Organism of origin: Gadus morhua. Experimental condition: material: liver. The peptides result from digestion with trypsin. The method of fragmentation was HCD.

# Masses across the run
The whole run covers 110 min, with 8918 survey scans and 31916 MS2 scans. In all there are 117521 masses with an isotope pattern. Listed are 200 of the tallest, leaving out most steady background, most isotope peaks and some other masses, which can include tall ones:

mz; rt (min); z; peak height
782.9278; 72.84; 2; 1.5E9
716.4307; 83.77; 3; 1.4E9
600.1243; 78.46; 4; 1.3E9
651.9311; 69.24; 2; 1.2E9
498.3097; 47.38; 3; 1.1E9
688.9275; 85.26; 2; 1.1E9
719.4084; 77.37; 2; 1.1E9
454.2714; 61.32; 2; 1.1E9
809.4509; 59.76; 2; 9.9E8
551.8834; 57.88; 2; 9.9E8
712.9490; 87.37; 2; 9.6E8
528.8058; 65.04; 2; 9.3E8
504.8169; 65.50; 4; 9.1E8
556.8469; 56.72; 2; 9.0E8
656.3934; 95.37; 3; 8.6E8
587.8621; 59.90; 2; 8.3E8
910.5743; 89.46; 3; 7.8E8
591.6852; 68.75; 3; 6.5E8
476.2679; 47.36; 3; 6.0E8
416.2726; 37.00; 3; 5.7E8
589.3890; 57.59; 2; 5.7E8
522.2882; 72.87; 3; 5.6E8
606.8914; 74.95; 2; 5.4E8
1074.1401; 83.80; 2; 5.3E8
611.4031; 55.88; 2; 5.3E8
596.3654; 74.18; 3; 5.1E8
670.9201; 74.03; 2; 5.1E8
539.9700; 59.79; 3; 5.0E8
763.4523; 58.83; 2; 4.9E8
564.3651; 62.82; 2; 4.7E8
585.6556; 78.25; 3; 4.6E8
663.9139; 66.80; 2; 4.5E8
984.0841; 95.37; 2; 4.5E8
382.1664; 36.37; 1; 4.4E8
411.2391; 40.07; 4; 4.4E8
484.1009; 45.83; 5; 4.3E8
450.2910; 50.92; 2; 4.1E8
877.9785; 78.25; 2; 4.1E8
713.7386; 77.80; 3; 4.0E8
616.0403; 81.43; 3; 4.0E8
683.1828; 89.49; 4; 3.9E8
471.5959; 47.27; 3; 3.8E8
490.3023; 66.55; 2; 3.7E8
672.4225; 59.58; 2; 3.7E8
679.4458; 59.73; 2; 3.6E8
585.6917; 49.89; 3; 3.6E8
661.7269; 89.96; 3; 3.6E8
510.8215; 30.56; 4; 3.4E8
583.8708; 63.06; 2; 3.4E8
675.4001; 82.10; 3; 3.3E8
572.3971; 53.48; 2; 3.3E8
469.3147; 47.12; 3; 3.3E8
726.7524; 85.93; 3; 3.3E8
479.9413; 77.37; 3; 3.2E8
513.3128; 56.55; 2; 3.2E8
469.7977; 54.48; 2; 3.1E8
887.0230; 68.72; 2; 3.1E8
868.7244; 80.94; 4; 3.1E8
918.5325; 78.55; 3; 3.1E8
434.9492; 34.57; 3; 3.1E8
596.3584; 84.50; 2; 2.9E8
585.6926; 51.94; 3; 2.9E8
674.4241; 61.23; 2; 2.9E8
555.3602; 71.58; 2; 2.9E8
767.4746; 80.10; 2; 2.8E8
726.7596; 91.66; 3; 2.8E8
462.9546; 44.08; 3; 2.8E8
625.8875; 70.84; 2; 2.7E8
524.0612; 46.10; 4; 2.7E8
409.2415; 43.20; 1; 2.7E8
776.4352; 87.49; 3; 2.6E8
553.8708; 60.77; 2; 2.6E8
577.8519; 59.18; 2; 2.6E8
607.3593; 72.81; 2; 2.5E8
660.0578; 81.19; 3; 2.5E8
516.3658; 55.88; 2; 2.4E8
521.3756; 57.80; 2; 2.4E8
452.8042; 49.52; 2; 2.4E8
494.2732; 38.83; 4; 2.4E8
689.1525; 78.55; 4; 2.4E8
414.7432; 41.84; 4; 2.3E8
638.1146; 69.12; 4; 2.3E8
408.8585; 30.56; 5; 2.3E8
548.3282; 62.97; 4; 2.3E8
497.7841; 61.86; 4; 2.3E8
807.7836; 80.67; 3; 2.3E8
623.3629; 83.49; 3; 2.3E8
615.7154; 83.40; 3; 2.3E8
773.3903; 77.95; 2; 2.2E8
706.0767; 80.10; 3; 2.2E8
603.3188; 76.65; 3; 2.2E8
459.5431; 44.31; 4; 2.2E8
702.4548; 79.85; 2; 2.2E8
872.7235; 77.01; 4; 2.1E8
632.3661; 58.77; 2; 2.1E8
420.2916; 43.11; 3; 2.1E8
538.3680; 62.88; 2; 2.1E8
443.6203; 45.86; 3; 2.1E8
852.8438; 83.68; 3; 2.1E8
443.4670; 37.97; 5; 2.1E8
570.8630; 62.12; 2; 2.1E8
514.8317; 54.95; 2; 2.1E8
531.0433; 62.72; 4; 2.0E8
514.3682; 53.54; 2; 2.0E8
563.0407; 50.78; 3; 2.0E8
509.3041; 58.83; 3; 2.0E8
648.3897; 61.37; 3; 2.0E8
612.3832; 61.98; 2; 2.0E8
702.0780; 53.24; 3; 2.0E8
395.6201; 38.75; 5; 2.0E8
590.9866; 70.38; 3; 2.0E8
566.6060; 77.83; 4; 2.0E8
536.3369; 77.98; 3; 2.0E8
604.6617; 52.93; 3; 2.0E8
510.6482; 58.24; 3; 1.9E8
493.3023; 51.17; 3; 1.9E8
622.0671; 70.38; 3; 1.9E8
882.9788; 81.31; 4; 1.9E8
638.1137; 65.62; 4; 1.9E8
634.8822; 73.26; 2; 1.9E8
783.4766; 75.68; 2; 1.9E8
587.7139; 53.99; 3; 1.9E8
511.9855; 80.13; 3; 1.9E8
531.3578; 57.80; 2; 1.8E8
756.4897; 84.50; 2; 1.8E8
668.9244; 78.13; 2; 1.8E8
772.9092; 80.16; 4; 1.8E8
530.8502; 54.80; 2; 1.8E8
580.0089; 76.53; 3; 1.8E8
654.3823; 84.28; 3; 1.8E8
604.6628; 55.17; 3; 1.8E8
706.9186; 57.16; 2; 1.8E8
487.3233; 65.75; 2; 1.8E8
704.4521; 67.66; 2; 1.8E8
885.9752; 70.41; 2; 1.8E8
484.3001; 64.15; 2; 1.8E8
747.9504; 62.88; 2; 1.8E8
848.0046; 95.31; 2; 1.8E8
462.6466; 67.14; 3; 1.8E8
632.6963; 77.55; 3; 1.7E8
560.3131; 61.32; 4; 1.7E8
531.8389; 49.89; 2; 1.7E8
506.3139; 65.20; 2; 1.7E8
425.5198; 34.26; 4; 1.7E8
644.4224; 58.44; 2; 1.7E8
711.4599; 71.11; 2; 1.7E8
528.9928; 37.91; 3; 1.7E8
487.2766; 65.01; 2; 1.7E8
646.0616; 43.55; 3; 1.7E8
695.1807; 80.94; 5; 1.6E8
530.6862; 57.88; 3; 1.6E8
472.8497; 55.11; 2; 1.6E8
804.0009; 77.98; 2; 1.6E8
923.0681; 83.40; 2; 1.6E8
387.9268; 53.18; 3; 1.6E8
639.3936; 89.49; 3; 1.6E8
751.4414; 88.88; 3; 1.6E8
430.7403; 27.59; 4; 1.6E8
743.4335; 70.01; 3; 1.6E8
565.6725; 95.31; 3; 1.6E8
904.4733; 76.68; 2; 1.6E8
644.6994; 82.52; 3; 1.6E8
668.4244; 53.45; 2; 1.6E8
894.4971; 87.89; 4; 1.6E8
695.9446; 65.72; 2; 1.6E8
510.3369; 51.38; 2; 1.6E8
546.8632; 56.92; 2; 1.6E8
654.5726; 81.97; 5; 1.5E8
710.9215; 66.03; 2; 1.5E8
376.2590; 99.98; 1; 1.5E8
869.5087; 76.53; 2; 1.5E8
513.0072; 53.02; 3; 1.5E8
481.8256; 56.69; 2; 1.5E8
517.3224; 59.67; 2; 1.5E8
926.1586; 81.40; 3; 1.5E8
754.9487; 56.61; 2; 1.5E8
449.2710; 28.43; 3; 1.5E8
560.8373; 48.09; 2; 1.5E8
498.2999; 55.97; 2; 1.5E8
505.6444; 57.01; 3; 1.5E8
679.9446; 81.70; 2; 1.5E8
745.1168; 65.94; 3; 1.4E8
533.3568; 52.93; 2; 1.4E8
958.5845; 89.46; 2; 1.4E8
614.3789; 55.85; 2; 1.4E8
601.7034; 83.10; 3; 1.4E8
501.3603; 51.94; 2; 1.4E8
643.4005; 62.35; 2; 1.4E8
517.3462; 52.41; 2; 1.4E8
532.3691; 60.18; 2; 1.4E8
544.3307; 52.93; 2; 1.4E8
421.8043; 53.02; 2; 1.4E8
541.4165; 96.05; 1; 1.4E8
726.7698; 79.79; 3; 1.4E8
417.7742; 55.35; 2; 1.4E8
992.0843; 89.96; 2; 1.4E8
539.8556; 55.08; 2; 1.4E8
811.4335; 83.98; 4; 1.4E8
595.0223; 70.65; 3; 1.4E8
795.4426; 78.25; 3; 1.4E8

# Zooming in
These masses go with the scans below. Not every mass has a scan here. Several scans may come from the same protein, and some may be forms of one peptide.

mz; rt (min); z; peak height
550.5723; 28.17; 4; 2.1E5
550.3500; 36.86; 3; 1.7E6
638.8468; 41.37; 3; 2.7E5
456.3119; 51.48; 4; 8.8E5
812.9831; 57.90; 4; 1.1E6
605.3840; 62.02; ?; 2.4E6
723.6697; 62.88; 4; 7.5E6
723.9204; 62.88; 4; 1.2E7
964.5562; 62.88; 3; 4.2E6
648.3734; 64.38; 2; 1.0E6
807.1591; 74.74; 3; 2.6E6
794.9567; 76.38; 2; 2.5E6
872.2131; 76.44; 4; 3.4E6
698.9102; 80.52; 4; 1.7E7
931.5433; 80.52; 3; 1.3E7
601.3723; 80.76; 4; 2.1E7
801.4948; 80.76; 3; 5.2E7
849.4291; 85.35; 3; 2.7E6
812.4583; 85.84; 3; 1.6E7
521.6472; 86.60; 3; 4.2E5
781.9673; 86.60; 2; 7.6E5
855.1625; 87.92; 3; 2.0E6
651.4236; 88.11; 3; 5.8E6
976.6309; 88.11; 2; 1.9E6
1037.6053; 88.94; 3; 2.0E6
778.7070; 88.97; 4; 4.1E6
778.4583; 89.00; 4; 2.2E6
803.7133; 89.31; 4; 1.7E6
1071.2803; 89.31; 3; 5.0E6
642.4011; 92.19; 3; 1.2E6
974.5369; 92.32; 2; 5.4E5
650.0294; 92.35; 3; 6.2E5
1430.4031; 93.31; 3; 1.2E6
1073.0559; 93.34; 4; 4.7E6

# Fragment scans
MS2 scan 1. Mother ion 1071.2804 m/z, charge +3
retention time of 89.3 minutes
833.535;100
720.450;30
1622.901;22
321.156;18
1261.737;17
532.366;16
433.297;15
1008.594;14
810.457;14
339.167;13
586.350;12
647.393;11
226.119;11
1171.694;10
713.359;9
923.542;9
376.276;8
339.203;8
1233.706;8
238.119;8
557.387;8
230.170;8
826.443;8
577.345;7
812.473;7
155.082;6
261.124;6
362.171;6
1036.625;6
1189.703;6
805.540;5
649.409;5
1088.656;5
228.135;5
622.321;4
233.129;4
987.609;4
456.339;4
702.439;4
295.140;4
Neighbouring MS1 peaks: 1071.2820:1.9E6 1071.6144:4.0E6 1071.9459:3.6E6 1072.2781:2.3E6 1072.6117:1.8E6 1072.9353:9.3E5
Matched peaks: internal PG (155.082), internal PQ (226.119), tag ion (230.170), internal PY-CO (233.129), internal PY (261.124), internal PQL (339.203), internal PYT (362.171), y(1) (376.276), y(2) (433.297), b(2) (456.339), y(3) (532.366), b(3) (557.387), y(4) (647.393), b(4)-H2O (702.439), b(4) (720.450), a(5) (805.540), y(5) (810.457), b(5) (833.535), y(6) (923.542), b(7) (987.609), y(7) (1036.625), b(8) (1088.656), b(9)-H2O (1171.694), b(9) (1189.703), y(9) (1261.737), y(12) (1622.901)
Plausible peptides:
  (tmt)-LLTYLPGTTISTVPYTPQLLYDVGK(tmt) 99%

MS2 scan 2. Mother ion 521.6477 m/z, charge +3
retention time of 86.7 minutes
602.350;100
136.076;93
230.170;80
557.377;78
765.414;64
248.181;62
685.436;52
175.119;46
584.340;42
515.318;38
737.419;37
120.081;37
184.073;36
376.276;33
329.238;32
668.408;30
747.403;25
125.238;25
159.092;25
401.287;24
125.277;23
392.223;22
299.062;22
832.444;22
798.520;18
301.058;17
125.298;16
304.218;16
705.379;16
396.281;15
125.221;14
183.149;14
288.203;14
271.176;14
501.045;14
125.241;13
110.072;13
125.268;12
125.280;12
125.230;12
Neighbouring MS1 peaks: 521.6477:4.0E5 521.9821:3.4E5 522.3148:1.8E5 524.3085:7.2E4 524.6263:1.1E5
Matched peaks: immonium Y (136.076), immonium W (159.092), y(1) (175.119), tag ion (230.170), y(2)-NH3 (271.176), y(2) (288.203), b(1) (329.238), y(3) (401.287), b(2) (515.318), y(5) (557.377), b(3)-H2O (584.340), b(3) (602.350), y(6)-NH3 (668.408), y(6) (685.436), a(4) (737.419), b(4)-H2O (747.403), b(4) (765.414), y(7) (798.520)
Plausible peptides:
  (tmt)-VWSYLQGVLLR 99%

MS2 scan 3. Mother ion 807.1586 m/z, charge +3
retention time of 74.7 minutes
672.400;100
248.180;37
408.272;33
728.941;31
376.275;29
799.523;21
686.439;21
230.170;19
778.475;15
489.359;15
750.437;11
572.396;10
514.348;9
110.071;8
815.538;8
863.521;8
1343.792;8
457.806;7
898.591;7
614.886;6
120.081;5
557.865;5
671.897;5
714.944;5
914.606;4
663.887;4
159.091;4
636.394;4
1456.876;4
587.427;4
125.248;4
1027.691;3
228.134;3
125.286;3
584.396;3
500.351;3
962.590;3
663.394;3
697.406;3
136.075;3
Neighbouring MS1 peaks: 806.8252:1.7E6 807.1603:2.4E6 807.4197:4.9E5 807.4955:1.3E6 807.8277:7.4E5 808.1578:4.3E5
Matched peaks: internal IN (228.134), tag ion (230.170), y(1) (376.275), b(3)(2+) (408.272), b(4)(2+) (457.806), y(2) (489.359), b(5)(2+) (514.348), b(6)(2+) (557.865), y(3)-CH4SO (572.396), b(1) (587.427), b(7)(2+) (614.886), y(3) (636.394), b(8)-H2O(2+) (663.394), b(8)-NH3(2+) (663.887), b(8)(2+) (672.400), y(4)-CH4SO (686.439), b(9)(2+) (728.941), y(4) (750.437), b(10)(2+) (778.475), y(5)-CH4SO (799.523), b(3) (815.538), y(5) (863.521), y(6)-CH4SO (898.591), b(4) (914.606), y(6) (962.590), b(5) (1027.691), b(8) (1343.792), b(9) (1456.876)
Plausible peptides:
  (tmt)-K(tmt)LDVLSNDLVINM(ox)IK(tmt) picked at isotope +1 99%

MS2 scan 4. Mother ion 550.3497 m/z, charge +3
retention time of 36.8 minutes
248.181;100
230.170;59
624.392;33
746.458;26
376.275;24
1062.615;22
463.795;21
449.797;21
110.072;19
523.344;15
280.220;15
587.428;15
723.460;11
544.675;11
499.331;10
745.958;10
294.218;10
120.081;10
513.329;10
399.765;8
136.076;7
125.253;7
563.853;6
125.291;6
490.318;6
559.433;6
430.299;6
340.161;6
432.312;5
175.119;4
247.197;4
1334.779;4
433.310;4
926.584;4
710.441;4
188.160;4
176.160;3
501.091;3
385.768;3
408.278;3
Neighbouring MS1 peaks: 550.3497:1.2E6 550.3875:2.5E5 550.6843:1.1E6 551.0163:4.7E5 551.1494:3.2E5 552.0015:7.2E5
Matched peaks: immonium F (120.081), tag ion (230.170), b(1)(2+) (294.218), internal PNQ (340.161), y(1) (376.275), b(3)(2+) (399.765), b(4)(2+) (463.795), b(5)(2+) (513.329), y(2) (523.344), precursor-NH3(3+) (544.675), a(1) (559.433), b(6)(2+) (563.853), b(1) (587.428), y(3) (624.392), y(4) (723.460), b(4) (926.584), y(7) (1062.615)
Plausible peptides:
  (tmt)-K(tmt)PNQVTFK(tmt) 99%

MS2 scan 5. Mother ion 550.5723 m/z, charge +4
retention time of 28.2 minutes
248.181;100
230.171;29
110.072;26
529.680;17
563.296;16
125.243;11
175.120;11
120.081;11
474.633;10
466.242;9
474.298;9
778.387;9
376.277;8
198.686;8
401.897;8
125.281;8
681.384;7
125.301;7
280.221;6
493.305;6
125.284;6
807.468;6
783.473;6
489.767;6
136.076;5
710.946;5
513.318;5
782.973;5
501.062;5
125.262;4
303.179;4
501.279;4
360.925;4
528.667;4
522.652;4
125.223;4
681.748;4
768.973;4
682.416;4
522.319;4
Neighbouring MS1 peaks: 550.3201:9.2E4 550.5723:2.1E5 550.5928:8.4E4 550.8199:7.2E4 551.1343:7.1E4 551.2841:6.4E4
Matched peaks: immonium Y (136.076), y(1) (175.120), tag ion (230.171), y(3) (303.179), y(4) (466.242), b(6)(3+) (474.298), b(6)(3+) 13C (474.633), b(7)(3+) (493.305), b(8)(3+) (522.319), b(8)(3+) 13C (522.652), y(5) (563.296), b(6)(2+) (710.946), y(8) (778.387), b(8)(2+) (782.973), b(8)(2+) 13C (783.473)
Plausible peptides:
  (tmt)-K(tmt)K(tmt)YPTDGSAPYGAR picked at isotope +1 99%

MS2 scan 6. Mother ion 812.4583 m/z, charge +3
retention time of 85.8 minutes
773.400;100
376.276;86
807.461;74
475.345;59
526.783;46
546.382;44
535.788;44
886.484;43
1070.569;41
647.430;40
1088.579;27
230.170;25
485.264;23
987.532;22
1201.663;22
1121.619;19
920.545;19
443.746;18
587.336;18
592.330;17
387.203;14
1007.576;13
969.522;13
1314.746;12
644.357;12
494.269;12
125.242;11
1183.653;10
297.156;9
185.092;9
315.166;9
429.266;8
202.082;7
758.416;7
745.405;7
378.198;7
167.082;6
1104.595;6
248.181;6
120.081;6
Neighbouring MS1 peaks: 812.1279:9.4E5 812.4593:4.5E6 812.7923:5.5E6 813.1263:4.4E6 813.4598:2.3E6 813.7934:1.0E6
Matched peaks: internal NS (202.082), tag ion (230.170), internal LNS-H2O (297.156), internal LNS (315.166), y(1) (376.276), b(2) (429.266), y(2) (475.345), y(3) (546.382), b(4) (587.336), b(5) (644.357), y(4) (647.430), a(6) (745.405), b(6) (773.400), y(5) (807.461), b(7) (886.484), y(6) (920.545), b(8)-H2O (969.522), b(8) (987.532), y(7) (1007.576), b(9)-H2O (1070.569), b(9) (1088.579), y(8)-NH3 (1104.595), y(8) (1121.619), b(10)-H2O (1183.653), b(10) (1201.663), b(11) (1314.746)
Plausible peptides:
  (tmt)-AQGTGELTTLLNSIC(cam)TAVK(tmt) 99%

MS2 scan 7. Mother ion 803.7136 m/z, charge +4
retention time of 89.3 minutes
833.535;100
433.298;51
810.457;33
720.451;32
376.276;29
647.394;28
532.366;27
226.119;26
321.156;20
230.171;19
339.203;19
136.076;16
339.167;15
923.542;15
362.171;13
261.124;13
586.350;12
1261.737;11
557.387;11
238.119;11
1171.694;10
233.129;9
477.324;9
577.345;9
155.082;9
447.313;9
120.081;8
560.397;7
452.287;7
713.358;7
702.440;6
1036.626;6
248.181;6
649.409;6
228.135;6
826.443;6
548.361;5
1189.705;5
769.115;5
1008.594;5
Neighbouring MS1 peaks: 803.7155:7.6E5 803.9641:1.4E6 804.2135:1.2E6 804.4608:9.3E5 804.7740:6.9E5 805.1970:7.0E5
The same neutral mass as scan 1, at another charge and at about the same time. Recurring here: scan 1's y(1), y(2), y(3), y(4), y(5), y(6), y(7) and y(9).
Matched peaks: immonium Y (136.076), internal PG (155.082), internal PQ (226.119), tag ion (230.171), internal PY-CO (233.129), internal PY (261.124), internal PQL (339.203), internal PYT (362.171), y(1) (376.276), y(2) (433.298), internal PQLL (452.287), y(3) (532.366), b(3) (557.387), y(4) (647.394), b(4)-H2O (702.440), b(4) (720.451), y(5) (810.457), b(5) (833.535), y(6) (923.542), y(7) (1036.626), b(9)-H2O (1171.694), b(9) (1189.705), y(9) (1261.737)
Plausible peptides:
  (tmt)-LLTYLPGTTISTVPYTPQLLYDVGK(tmt) 99%

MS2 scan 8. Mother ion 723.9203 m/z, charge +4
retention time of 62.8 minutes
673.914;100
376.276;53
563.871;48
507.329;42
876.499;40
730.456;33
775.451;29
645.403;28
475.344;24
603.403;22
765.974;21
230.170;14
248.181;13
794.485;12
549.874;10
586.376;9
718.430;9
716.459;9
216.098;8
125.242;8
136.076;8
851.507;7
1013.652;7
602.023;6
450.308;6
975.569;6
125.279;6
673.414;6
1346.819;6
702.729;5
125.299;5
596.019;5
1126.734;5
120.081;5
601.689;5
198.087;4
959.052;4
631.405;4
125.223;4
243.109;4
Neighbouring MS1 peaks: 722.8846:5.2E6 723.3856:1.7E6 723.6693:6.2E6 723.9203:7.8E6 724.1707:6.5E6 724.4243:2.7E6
Matched peaks: immonium Y (136.076), internal NT-H2O (198.087), internal NT (216.098), tag ion (230.170), internal AGN (243.109), y(1) (376.276), b(5)(2+) (450.308), y(2) (475.344), b(6)(2+) (507.329), b(7)(2+) (563.871), y(3)-NH3 (586.376), y(3) (603.403), b(8)(2+) (645.403), b(9)(2+) (673.914), y(4) (718.430), b(10)(2+) (730.456), b(11)(2+) (765.974), y(5) (775.451), b(12)(2+) (794.485), b(13)(2+) (851.507), y(6) (876.499), b(15)(2+) (959.052), y(7) (975.569), b(6) (1013.652), b(7) (1126.734), b(9) (1346.819)
Plausible peptides:
  (tmt)-K(tmt)AGIANLYGIAGNTNVTGDQVK(tmt) picked at isotope +1 99%

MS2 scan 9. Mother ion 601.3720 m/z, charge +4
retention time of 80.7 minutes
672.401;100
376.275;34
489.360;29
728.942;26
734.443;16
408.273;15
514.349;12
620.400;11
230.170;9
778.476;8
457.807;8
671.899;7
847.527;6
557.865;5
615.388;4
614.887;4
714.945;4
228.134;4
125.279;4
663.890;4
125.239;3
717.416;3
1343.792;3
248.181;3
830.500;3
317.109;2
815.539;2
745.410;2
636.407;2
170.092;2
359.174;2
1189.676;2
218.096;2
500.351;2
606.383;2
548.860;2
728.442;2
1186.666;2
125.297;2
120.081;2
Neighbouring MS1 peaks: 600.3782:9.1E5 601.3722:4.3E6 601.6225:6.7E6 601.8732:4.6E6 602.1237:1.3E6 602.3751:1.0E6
Matched peaks: internal IN (228.134), tag ion (230.170), internal SND (317.109), internal INM (359.174), y(1) (376.275), b(3)(2+) (408.273), b(4)(2+) (457.807), y(2) (489.360), b(5)(2+) (514.349), b(6)-H2O(2+) (548.860), b(6)(2+) (557.865), b(7)(2+) (614.887), b(7)(2+) 13C (615.388), y(3) (620.400), b(8)-NH3(2+) (663.890), b(8)(2+) (672.401), y(4)-NH3 (717.416), b(9)(2+) (728.942), y(4) (734.443), b(10)(2+) (778.476), b(3) (815.539), y(5)-NH3 (830.500), y(5) (847.527), b(8) (1343.792)
Plausible peptides:
  (tmt)-K(tmt)LDVLSNDLVINMIK(tmt) 99%

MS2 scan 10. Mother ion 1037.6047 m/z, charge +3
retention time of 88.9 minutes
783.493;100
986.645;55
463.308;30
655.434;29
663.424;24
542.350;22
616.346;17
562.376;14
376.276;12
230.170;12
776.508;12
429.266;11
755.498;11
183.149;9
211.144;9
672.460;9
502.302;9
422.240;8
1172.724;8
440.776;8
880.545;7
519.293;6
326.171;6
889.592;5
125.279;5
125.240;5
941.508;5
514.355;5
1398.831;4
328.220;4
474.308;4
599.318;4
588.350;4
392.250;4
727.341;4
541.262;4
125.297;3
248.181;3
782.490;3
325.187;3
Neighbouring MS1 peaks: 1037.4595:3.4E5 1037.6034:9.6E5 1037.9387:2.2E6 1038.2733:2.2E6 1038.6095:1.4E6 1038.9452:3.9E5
Matched peaks: internal PI-CO (183.149), internal PI (211.144), tag ion (230.170), internal PIN (325.187), internal PLD (326.171), internal LLT (328.220), y(1) (376.276), internal PPIN (422.240), b(2) (429.266), y(2) (463.308), internal PPPPI (502.302), a(3) (514.355), internal PPPIN (519.293), internal PLDTN (541.262), b(3) (542.350), y(3) (562.376), internal PPPPIN (616.346), b(4) (655.434), y(4) (663.424), internal PLDTNW (727.341), a(5) (755.498), y(5) (776.508), b(5) (783.493), b(6) (880.545), y(6) (889.592), y(7) (986.645), y(8) (1172.724), b(11) (1398.831)
Plausible peptides:
  (tmt)-AQLLQPPPPINPLDTNWPLLTVSK(tmt) 99%

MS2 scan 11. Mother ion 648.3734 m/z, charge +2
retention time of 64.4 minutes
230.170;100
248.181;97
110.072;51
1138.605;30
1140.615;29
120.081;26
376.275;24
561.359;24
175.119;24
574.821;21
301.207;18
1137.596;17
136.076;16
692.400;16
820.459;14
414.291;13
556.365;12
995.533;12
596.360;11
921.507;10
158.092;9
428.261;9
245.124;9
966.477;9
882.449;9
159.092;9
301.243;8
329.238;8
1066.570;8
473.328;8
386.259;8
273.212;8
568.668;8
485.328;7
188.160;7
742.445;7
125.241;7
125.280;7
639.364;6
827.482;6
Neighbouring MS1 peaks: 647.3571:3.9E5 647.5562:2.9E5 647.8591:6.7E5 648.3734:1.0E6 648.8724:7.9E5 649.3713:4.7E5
Matched peaks: immonium F (120.081), y(1)-NH3 (158.092), y(1) (175.119), tag ion (230.170), y(2)-NH3 (245.124), a(1) (273.212), b(1) (301.207), b(2) (414.291), b(3) (561.359), precursor-H2O(2+) (639.364), b(4) (692.400), b(5) (820.459), y(7) (882.449), b(6) (921.507), y(8) (995.533)
Plausible peptides:
  (tmt)-ALFMQTLSR 99%

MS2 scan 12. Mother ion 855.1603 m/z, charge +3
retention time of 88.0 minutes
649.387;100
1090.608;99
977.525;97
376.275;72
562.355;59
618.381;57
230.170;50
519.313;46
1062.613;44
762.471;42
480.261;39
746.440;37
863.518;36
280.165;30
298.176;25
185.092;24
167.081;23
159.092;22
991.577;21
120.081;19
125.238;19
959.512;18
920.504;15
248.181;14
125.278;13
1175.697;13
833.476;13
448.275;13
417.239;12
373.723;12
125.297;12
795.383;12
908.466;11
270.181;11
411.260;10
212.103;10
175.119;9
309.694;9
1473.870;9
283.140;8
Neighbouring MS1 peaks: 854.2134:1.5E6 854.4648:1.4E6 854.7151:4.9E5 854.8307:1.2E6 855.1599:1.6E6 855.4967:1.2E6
Matched peaks: immonium F (120.081), immonium W (159.092), internal PS-H2O (167.081), internal PS (185.092), tag ion (230.170), internal LPS-H2O (280.165), internal LPS (298.176), y(1) (376.275), internal LPSI (411.260), b(2) (448.275), b(3) (519.313), y(2) (562.355), b(4) (618.381), y(3) (649.387), b(5) (746.440), y(4) (762.471), b(6) (833.476), y(5) (863.518), b(7) (920.504), b(8)-H2O (959.512), b(8) (977.525), y(6) (991.577), y(7) (1062.613), b(9) (1090.608), y(8) (1175.697)
Plausible peptides:
  (tmt)-FAAVQSSGLPSILAQTISWK(tmt) picked at isotope +1 99%

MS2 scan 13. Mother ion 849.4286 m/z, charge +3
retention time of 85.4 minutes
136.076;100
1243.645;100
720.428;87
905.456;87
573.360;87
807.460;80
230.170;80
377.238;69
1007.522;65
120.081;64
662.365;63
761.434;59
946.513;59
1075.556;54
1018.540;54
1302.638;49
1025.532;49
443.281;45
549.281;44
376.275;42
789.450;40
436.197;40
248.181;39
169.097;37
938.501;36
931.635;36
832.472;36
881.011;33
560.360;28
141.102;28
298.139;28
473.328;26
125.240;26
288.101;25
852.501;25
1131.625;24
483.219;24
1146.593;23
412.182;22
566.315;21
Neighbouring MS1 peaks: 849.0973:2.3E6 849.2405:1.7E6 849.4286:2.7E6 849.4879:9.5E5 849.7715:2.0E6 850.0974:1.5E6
Matched peaks: immonium F (120.081), immonium Y (136.076), internal PA-CO (141.102), internal PA (169.097), tag ion (230.170), internal PAE (298.139), b(1) (377.238), internal NPAE (412.182), y(3) (436.197), internal PAENA (483.219), y(4) (549.281), b(3) (573.360), y(5) (662.365), b(4) (720.428), y(6) (761.434), b(5)-H2O (789.450), b(5) (807.460), y(7) (832.472), b(6) (938.501), y(8) (946.513), b(7)-H2O (1007.522), b(7) (1025.532), y(9) (1075.556), y(10) (1146.593), y(11) (1243.645), b(9) (1302.638)
Plausible peptides:
  (tmt)-FPVFSMSYNPAENAVLLC(cam)TR picked at isotope +1 98%

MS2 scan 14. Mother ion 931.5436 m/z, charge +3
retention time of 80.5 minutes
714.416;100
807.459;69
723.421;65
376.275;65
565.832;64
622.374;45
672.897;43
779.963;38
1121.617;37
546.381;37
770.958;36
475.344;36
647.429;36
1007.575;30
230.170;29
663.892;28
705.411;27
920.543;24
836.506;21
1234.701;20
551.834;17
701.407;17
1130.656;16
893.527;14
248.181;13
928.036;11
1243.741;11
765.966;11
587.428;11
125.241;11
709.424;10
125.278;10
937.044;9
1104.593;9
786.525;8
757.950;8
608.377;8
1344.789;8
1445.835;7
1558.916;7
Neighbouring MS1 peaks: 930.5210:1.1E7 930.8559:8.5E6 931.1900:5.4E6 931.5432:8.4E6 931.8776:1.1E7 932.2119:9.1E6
Against scan 6, this peptide measures about 357.26 Da heavier. The peaks in common include scan 6's y(1), y(2), y(3), y(4), y(5), y(6), y(7) and y(8). Moved by the same mass: scan 6's b(2) to 786.525 (b(3) here), b(6) to 1130.656 (b(7) here), b(7) to 1243.741 (b(8) here), b(8) to 1344.789 (b(9) here), b(9) to 1445.835 (b(10) here).
Matched peaks: tag ion (230.170), y(1) (376.275), y(2) (475.344), y(3) (546.381), b(7)(2+) (565.832), b(1) (587.428), b(8)(2+) (622.374), y(4) (647.429), b(9)-H2O(2+) (663.892), b(9)(2+) (672.897), b(10)-H2O(2+) (714.416), b(10)(2+) (723.421), b(11)-H2O(2+) (770.958), b(11)(2+) (779.963), b(3) (786.525), y(5) (807.459), b(12)(2+) (836.506), b(13)(2+) (893.527), y(6) (920.543), b(14)-H2O(2+) (928.036), b(14)(2+) (937.044), y(7) (1007.575), y(8)-NH3 (1104.593), y(8) (1121.617), b(7) (1130.656), y(9) (1234.701), b(8) (1243.741), b(9) (1344.789), b(10) (1445.835), b(11) (1558.916)
Plausible peptides:
  (tmt)-K(tmt)AQGTGELTTLLNSIC(cam)TAVK(tmt) 99%

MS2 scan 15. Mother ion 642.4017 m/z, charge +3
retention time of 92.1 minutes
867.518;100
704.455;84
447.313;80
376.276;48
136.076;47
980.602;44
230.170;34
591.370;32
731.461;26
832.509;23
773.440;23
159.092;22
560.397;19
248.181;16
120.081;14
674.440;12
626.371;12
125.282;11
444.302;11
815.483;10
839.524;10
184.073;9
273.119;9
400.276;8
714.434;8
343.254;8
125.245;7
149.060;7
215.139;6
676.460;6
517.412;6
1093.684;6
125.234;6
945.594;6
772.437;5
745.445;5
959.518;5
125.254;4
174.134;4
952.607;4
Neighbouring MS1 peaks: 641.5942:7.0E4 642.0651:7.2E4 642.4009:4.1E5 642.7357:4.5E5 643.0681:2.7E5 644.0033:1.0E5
Matched peaks: immonium F (120.081), immonium Y (136.076), internal IT (215.139), tag ion (230.170), internal TGN (273.119), b(1) (343.254), y(1) (376.276), b(2) (444.302), y(2) (447.313), y(3) (560.397), b(3) (591.370), y(4) (674.440), a(4) (676.460), b(4) (704.455), y(5)-NH3 (714.434), y(5) (731.461), y(6)-NH3 (815.483), y(6) (832.509), a(5) (839.524), b(5) (867.518), y(7) (945.594), a(6) (952.607), b(6) (980.602), b(7) (1093.684)
Plausible peptides:
  (tmt)-LTFLYLITGNLAK(tmt) 99%

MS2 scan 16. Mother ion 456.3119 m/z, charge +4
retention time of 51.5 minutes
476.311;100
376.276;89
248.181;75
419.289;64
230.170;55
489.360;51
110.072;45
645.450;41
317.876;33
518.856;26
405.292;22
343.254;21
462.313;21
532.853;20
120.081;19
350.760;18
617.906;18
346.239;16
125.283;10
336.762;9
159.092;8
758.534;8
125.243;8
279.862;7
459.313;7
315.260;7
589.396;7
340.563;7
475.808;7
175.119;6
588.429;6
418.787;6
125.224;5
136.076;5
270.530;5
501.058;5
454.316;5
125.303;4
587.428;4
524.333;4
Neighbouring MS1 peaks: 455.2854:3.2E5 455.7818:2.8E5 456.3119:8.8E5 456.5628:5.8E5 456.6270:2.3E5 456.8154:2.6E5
Matched peaks: immonium H (110.072), tag ion (230.170), b(3)(3+) (279.862), b(4)(3+) (317.876), b(2)(2+) (350.760), y(1) (376.276), b(3)(2+) (419.289), b(4)(2+) (476.311), y(2) (489.360), b(5)(2+) (532.853), b(1) (587.428), y(3) (588.429), b(6)(2+) (589.396), b(7)(2+) (617.906), y(4) (645.450), y(5) (758.534)
Plausible peptides:
  (tmt)-K(tmt)IHNILGVIK(tmt) 99%

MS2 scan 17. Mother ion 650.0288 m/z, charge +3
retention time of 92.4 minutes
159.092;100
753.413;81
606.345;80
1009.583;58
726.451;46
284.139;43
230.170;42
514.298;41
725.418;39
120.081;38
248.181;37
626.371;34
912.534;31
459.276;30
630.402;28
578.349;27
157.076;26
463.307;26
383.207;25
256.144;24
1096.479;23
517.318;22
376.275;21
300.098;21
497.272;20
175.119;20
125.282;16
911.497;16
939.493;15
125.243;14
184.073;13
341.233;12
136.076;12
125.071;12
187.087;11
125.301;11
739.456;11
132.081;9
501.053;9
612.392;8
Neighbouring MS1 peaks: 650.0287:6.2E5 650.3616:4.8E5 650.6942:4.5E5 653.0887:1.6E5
Matched peaks: immonium F (120.081), immonium W (159.092), y(1) (175.119), tag ion (230.170), internal WP-CO (256.144), internal WP (284.139), internal PWV (383.207), b(3) (459.276), y(4)-NH3 (497.272), y(4) (514.298), a(4) (578.349), b(4) (606.345), a(5) (725.418), y(6) (726.451), b(5) (753.413), a(6) (911.497), y(7) (912.534), b(6) (939.493), y(8) (1009.583)
Plausible peptides:
  (tmt)-AGTFFWPWVIPLER 99%

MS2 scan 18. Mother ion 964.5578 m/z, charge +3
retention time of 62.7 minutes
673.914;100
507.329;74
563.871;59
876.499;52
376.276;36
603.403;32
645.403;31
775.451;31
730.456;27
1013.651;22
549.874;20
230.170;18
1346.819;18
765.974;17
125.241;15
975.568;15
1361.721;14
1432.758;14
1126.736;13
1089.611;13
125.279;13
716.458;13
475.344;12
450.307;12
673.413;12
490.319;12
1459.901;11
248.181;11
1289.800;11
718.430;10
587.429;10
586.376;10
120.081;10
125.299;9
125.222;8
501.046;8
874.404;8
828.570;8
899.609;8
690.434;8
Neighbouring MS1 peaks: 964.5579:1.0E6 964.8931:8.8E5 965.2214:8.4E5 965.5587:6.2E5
Matched peaks: tag ion (230.170), y(1) (376.276), b(5)(2+) (450.307), y(2) (475.344), b(6)(2+) (507.329), b(7)(2+) (563.871), y(3)-NH3 (586.376), b(1) (587.429), y(3) (603.403), b(8)(2+) (645.403), b(9)(2+) (673.914), y(4) (718.430), b(10)(2+) (730.456), b(11)(2+) (765.974), y(5) (775.451), b(4) (828.570), y(6) (876.499), b(5) (899.609), y(7) (975.568), b(6) (1013.651), y(8) (1089.611), b(7) (1126.736), b(8) (1289.800), b(9) (1346.819), y(11) (1361.721), y(12) (1432.758), b(10) (1459.901)
Plausible peptides:
  (tmt)-K(tmt)AGIANLYGIAGNTNVTGDQVK(tmt) 99%

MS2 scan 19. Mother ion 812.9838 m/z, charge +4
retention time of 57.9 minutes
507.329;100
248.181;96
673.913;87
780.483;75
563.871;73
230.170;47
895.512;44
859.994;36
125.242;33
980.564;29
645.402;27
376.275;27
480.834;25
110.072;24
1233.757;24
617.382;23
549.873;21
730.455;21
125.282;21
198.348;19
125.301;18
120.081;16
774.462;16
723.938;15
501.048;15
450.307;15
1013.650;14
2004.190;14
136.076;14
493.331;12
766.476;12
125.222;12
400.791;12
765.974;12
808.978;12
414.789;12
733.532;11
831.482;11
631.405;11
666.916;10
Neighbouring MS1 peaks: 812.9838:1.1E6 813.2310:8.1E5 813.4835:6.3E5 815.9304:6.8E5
Compared with scan 18, the neutral mass is about 357.25 Da heavier. The peaks in common include that scan's b(6), b(6)(2+), b(7)(2+), b(8)(2+), b(9)(2+), b(10)(2+), b(11)(2+) and y(1). Moved by the same mass: that scan's y(6) to 1233.757 (y(7) here).
Matched peaks: immonium Y (136.076), tag ion (230.170), y(1) (376.275), b(4)(2+) (414.789), b(5)(2+) (450.307), y(4)(2+) (480.834), b(6)(2+) (507.329), b(7)(2+) (563.871), y(7)(2+) (617.382), b(8)(2+) (645.402), y(8)(2+) (666.916), b(9)(2+) (673.913), y(9)(2+) (723.938), b(10)(2+) (730.455), y(2) (733.532), b(11)(2+) (765.974), b(11)(2+) 13C (766.476), y(10)(2+) (774.462), y(11)(2+) (831.482), y(12)(2+) (859.994), y(13)(2+) (895.512), y(15)(2+) (980.564), b(6) (1013.650), y(7) (1233.757)
Plausible peptides:
  (tmt)-K(tmt)AGIANLYGIAGNTNVTGDQVK(tmt)K(tmt) 99%

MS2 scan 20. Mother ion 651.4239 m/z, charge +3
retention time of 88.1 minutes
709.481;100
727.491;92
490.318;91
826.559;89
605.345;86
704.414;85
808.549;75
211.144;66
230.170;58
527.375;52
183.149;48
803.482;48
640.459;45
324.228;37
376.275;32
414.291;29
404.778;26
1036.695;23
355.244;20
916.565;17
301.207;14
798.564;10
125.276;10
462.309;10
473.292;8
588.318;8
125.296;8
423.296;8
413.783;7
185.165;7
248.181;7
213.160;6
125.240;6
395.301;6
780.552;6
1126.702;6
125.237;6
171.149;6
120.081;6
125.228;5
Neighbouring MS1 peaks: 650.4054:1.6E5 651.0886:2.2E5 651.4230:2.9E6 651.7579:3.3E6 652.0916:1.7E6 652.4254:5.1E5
Matched peaks: internal PL-CO (183.149), internal LV-CO (185.165), internal PL (211.144), internal LV (213.160), tag ion (230.170), b(1) (301.207), internal PLL (324.228), y(1) (376.275), b(2) (414.291), internal VPLL (423.296), y(2)-NH3 (473.292), y(2) (490.318), b(3) (527.375), y(3)-NH3 (588.318), y(3) (605.345), b(4) (640.459), y(4) (704.414), b(5)-H2O (709.481), b(5) (727.491), a(6) (798.564), y(5) (803.482), b(6)-H2O (808.549), b(6) (826.559), y(6) (916.565), b(8) (1036.695), y(8) (1126.702)
Plausible peptides:
  (tmt)-AILLSVPLLVVDNK(tmt) 99%

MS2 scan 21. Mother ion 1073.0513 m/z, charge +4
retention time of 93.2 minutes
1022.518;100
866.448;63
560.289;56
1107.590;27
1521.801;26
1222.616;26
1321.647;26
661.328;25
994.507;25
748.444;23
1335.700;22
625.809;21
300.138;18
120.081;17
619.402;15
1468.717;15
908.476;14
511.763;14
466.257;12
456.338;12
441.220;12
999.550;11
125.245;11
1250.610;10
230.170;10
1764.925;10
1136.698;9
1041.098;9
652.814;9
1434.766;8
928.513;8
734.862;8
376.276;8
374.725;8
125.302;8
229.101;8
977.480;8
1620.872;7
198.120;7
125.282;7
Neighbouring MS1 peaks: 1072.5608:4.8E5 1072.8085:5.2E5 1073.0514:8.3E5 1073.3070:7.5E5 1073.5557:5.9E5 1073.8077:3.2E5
Matched peaks: immonium F (120.081), internal PM (229.101), tag ion (230.170), internal PMA (300.138), y(3) (441.220), b(2) (456.338), internal PMAFI (560.289), b(3) (619.402), b(4) (748.444), y(7) (866.448), b(5) (908.476), y(8)-NH3 (977.480), y(8) (994.507), b(6) (1022.518), y(9) (1107.590), y(10) (1222.616), b(8) (1250.610), b(9) (1321.647), y(11) (1335.700), y(12) (1434.766), b(10) (1468.717), y(13) (1521.801), y(14) (1620.872), y(16) (1764.925)
Plausible peptides:
  (tmt)-LLYEC(cam)NPMAFIIEQ(deam)AGGLATTGSVSVLDIQPTNIHER picked at isotope +1 45%
  (tmt)-LLYEC(cam)NPMAFIIEQAGGLATTGSVSVLDIQPTNIHER picked at isotope +2 45%
The extra dalton could be deamidation or an isotope peak.

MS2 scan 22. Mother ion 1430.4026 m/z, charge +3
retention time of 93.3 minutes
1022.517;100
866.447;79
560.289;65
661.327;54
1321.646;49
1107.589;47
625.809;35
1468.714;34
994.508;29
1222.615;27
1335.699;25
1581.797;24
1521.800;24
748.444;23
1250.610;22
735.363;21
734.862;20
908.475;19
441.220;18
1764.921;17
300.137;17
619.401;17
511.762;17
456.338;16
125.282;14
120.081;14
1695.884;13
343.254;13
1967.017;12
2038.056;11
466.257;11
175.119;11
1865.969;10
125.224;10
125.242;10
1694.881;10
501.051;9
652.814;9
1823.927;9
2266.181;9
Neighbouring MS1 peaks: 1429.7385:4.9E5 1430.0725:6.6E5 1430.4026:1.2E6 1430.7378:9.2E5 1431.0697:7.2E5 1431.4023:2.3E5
Matched peaks: immonium F (120.081), y(1) (175.119), internal PMA (300.137), b(1) (343.254), y(3) (441.220), b(2) (456.338), internal PMAFI (560.289), b(3) (619.401), b(4) (748.444), y(7) (866.447), b(5) (908.475), y(8) (994.508), b(6) (1022.517), y(9) (1107.589), y(10) (1222.615), b(8) (1250.610), b(9) (1321.646), y(11) (1335.699), b(10) (1468.714), y(13) (1521.800), b(11) (1581.797), b(12) (1694.881), b(12) 13C (1695.884), y(16) (1764.921), b(13) (1823.927), y(17) (1865.969), y(18) (1967.017), y(19) (2038.056)
Plausible peptides:
  (tmt)-LLYEC(cam)NPMAFIIEQAGGLATTGSVSVLDIQPTNIHER picked at isotope +2 85%
  (tmt)-LLYEC(cam)NPMAFIIEQ(deam)AGGLATTGSVSVLDIQPTNIHER picked at isotope +1 10%
The extra dalton could be deamidation or an isotope peak.

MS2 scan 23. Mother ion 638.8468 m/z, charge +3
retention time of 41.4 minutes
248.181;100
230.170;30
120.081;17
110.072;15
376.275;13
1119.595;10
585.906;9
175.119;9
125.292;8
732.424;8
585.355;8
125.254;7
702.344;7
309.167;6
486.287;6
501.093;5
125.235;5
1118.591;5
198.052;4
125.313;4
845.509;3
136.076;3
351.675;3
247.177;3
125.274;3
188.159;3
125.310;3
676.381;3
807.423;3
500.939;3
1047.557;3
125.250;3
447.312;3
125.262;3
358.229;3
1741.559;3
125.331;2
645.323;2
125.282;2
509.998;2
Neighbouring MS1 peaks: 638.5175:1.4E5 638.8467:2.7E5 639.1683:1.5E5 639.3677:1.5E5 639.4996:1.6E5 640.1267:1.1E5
Matched peaks: no assignments
Plausible peptides: unassigned

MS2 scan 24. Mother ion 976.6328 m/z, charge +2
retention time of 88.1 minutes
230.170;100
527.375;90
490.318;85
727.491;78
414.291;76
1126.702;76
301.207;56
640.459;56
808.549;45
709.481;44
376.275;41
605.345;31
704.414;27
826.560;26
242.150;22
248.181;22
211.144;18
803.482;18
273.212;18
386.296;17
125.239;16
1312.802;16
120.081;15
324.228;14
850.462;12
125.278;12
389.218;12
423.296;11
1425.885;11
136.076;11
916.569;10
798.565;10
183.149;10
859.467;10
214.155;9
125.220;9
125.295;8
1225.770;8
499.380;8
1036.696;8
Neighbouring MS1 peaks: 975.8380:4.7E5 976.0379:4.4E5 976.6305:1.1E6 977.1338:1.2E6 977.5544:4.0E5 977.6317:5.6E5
Same neutral mass as scan 20, at another charge and at about the same time. The peaks in common include that scan's b(8), y(1), y(2), y(3), y(4), y(5), y(6) and y(8).
Matched peaks: internal PL-CO (183.149), internal PL (211.144), tag ion (230.170), a(1) (273.212), b(1) (301.207), internal PLL (324.228), y(1) (376.275), a(2) (386.296), b(2) (414.291), internal VPLL (423.296), y(2) (490.318), a(3) (499.380), b(3) (527.375), y(3) (605.345), b(4) (640.459), y(4) (704.414), b(5)-H2O (709.481), b(5) (727.491), a(6) (798.565), y(5) (803.482), b(6)-H2O (808.549), b(6) (826.560), y(6) (916.569), b(8) (1036.696), y(8) (1126.702), y(9) (1225.770), y(10) (1312.802), y(11) (1425.885)
Plausible peptides:
  (tmt)-AILLSVPLLVVDNK(tmt) 99%

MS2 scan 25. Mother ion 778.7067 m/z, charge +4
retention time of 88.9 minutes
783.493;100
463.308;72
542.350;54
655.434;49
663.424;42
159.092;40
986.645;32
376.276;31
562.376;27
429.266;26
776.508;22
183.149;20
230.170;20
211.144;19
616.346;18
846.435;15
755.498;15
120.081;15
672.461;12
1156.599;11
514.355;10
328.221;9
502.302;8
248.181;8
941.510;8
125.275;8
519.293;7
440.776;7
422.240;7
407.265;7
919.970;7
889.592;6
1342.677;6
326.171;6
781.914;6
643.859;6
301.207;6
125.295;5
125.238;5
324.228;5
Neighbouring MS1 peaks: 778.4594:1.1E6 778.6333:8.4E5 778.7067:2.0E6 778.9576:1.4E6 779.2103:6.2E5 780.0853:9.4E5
Matched peaks: immonium W (159.092), internal PI-CO (183.149), internal PI (211.144), tag ion (230.170), b(1) (301.207), internal PLL (324.228), internal PLD (326.171), internal LLT (328.221), y(1) (376.276), internal PPIN (422.240), b(2) (429.266), y(2) (463.308), internal PPPPI (502.302), a(3) (514.355), internal PPPIN (519.293), b(3) (542.350), y(3) (562.376), internal PPPPIN (616.346), b(4) (655.434), y(4) (663.424), a(5) (755.498), y(5) (776.508), b(5) (783.493), y(6) (889.592), y(7) (986.645)
Plausible peptides:
  (tmt)-AQLLQPPPPINPLDTNWPLLTVSK(tmt) picked at isotope +1 95%

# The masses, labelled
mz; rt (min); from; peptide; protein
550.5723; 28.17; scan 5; (tmt)-K(tmt)K(tmt)YPTDGSAPYGAR picked at isotope +1; fbp1b
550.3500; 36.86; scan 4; (tmt)-K(tmt)PNQVTFK(tmt); tfr1a
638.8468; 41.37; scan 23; unlabelled; -
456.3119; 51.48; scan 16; (tmt)-K(tmt)IHNILGVIK(tmt); tfr1a
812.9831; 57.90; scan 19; (tmt)-K(tmt)AGIANLYGIAGNTNVTGDQVK(tmt)K(tmt); fbp1b
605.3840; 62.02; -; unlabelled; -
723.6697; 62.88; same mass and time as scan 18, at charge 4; (tmt)-K(tmt)AGIANLYGIAGNTNVTGDQVK(tmt); fbp1b
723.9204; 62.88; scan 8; (tmt)-K(tmt)AGIANLYGIAGNTNVTGDQVK(tmt) picked at isotope +1; fbp1b
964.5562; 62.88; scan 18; (tmt)-K(tmt)AGIANLYGIAGNTNVTGDQVK(tmt); fbp1b
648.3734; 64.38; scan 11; (tmt)-ALFMQTLSR; Coatomer subunit alpha (A0A8C4ZQU1)
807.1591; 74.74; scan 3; (tmt)-K(tmt)LDVLSNDLVINM(ox)IK(tmt) picked at isotope +1; fbp1b
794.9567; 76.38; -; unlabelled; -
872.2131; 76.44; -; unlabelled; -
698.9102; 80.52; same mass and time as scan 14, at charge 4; (tmt)-K(tmt)AQGTGELTTLLNSIC(cam)TAVK(tmt); fbp1b
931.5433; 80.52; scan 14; (tmt)-K(tmt)AQGTGELTTLLNSIC(cam)TAVK(tmt); fbp1b
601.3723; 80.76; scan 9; (tmt)-K(tmt)LDVLSNDLVINMIK(tmt); fbp1b
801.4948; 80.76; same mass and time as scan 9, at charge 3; (tmt)-K(tmt)LDVLSNDLVINMIK(tmt); fbp1b
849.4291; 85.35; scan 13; (tmt)-FPVFSMSYNPAENAVLLC(cam)TR picked at isotope +1; Coatomer subunit alpha (A0A8C4ZQU1)
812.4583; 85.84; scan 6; (tmt)-AQGTGELTTLLNSIC(cam)TAVK(tmt); fbp1b
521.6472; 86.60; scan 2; (tmt)-VWSYLQGVLLR; SMB domain-containing protein (A0A8C5FN87)
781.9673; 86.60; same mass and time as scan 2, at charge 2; (tmt)-VWSYLQGVLLR; SMB domain-containing protein (A0A8C5FN87)
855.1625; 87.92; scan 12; (tmt)-FAAVQSSGLPSILAQTISWK(tmt) picked at isotope +1; tfr1a
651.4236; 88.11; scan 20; (tmt)-AILLSVPLLVVDNK(tmt); Coatomer subunit alpha (A0A8C4ZQU1)
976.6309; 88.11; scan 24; (tmt)-AILLSVPLLVVDNK(tmt); Coatomer subunit alpha (A0A8C4ZQU1)
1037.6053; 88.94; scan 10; (tmt)-AQLLQPPPPINPLDTNWPLLTVSK(tmt); Coatomer subunit alpha (A0A8C4ZQU1)
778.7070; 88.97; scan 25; (tmt)-AQLLQPPPPINPLDTNWPLLTVSK(tmt) picked at isotope +1; Coatomer subunit alpha (A0A8C4ZQU1)
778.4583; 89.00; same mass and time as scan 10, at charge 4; (tmt)-AQLLQPPPPINPLDTNWPLLTVSK(tmt); Coatomer subunit alpha (A0A8C4ZQU1)
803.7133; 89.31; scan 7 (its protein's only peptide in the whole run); (tmt)-LLTYLPGTTISTVPYTPQLLYDVGK(tmt); hykk.2 (rests on one peptide)
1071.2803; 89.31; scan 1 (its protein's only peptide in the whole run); (tmt)-LLTYLPGTTISTVPYTPQLLYDVGK(tmt); hykk.2 (rests on one peptide)
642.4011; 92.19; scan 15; (tmt)-LTFLYLITGNLAK(tmt); Coatomer subunit alpha (A0A8C4ZQU1)
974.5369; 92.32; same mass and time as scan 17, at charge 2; (tmt)-AGTFFWPWVIPLER; SMB domain-containing protein (A0A8C5FN87)
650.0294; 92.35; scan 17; (tmt)-AGTFFWPWVIPLER; SMB domain-containing protein (A0A8C5FN87)
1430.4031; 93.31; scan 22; (tmt)-LLYEC(cam)NPMAFIIEQAGGLATTGSVSVLDIQPTNIHER picked at isotope +2; fbp1b
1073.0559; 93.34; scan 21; (tmt)-LLYEC(cam)NPMAFIIEQ(deam)AGGLATTGSVSVLDIQPTNIHER picked at isotope +1 (uncertain); fbp1b

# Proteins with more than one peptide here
- Scans 2 and 17: 2 peptides of SMB domain-containing protein (A0A8C5FN87). These scans cover residues 254-267 and 678-688 of its 818 residues.
- Scans 3, 5, 6, 8, 9, 14, 18, 19, 21 and 22: 7 peptides of Fructose-1,6-bisphosphatase 1 (fbp1b, A0A8C4Z721). These scans cover residues 70-89, 97-133, 277-290 and 324-360 of its 383 residues.
- Scans 4, 12 and 16: 3 peptides of Transferrin receptor protein 1 (tfr1a, A0A8C5B7K0). These scans cover residues 203-210, 317-336 and 378-387 of its 757 residues.
- Scans 10, 11, 13, 15, 20, 24 and 25: 5 peptides of Coatomer subunit alpha (A0A8C4ZQU1). These scans cover residues 363-382, 711-723, 800-823, 964-972 and 1038-1051 of its 1231 residues.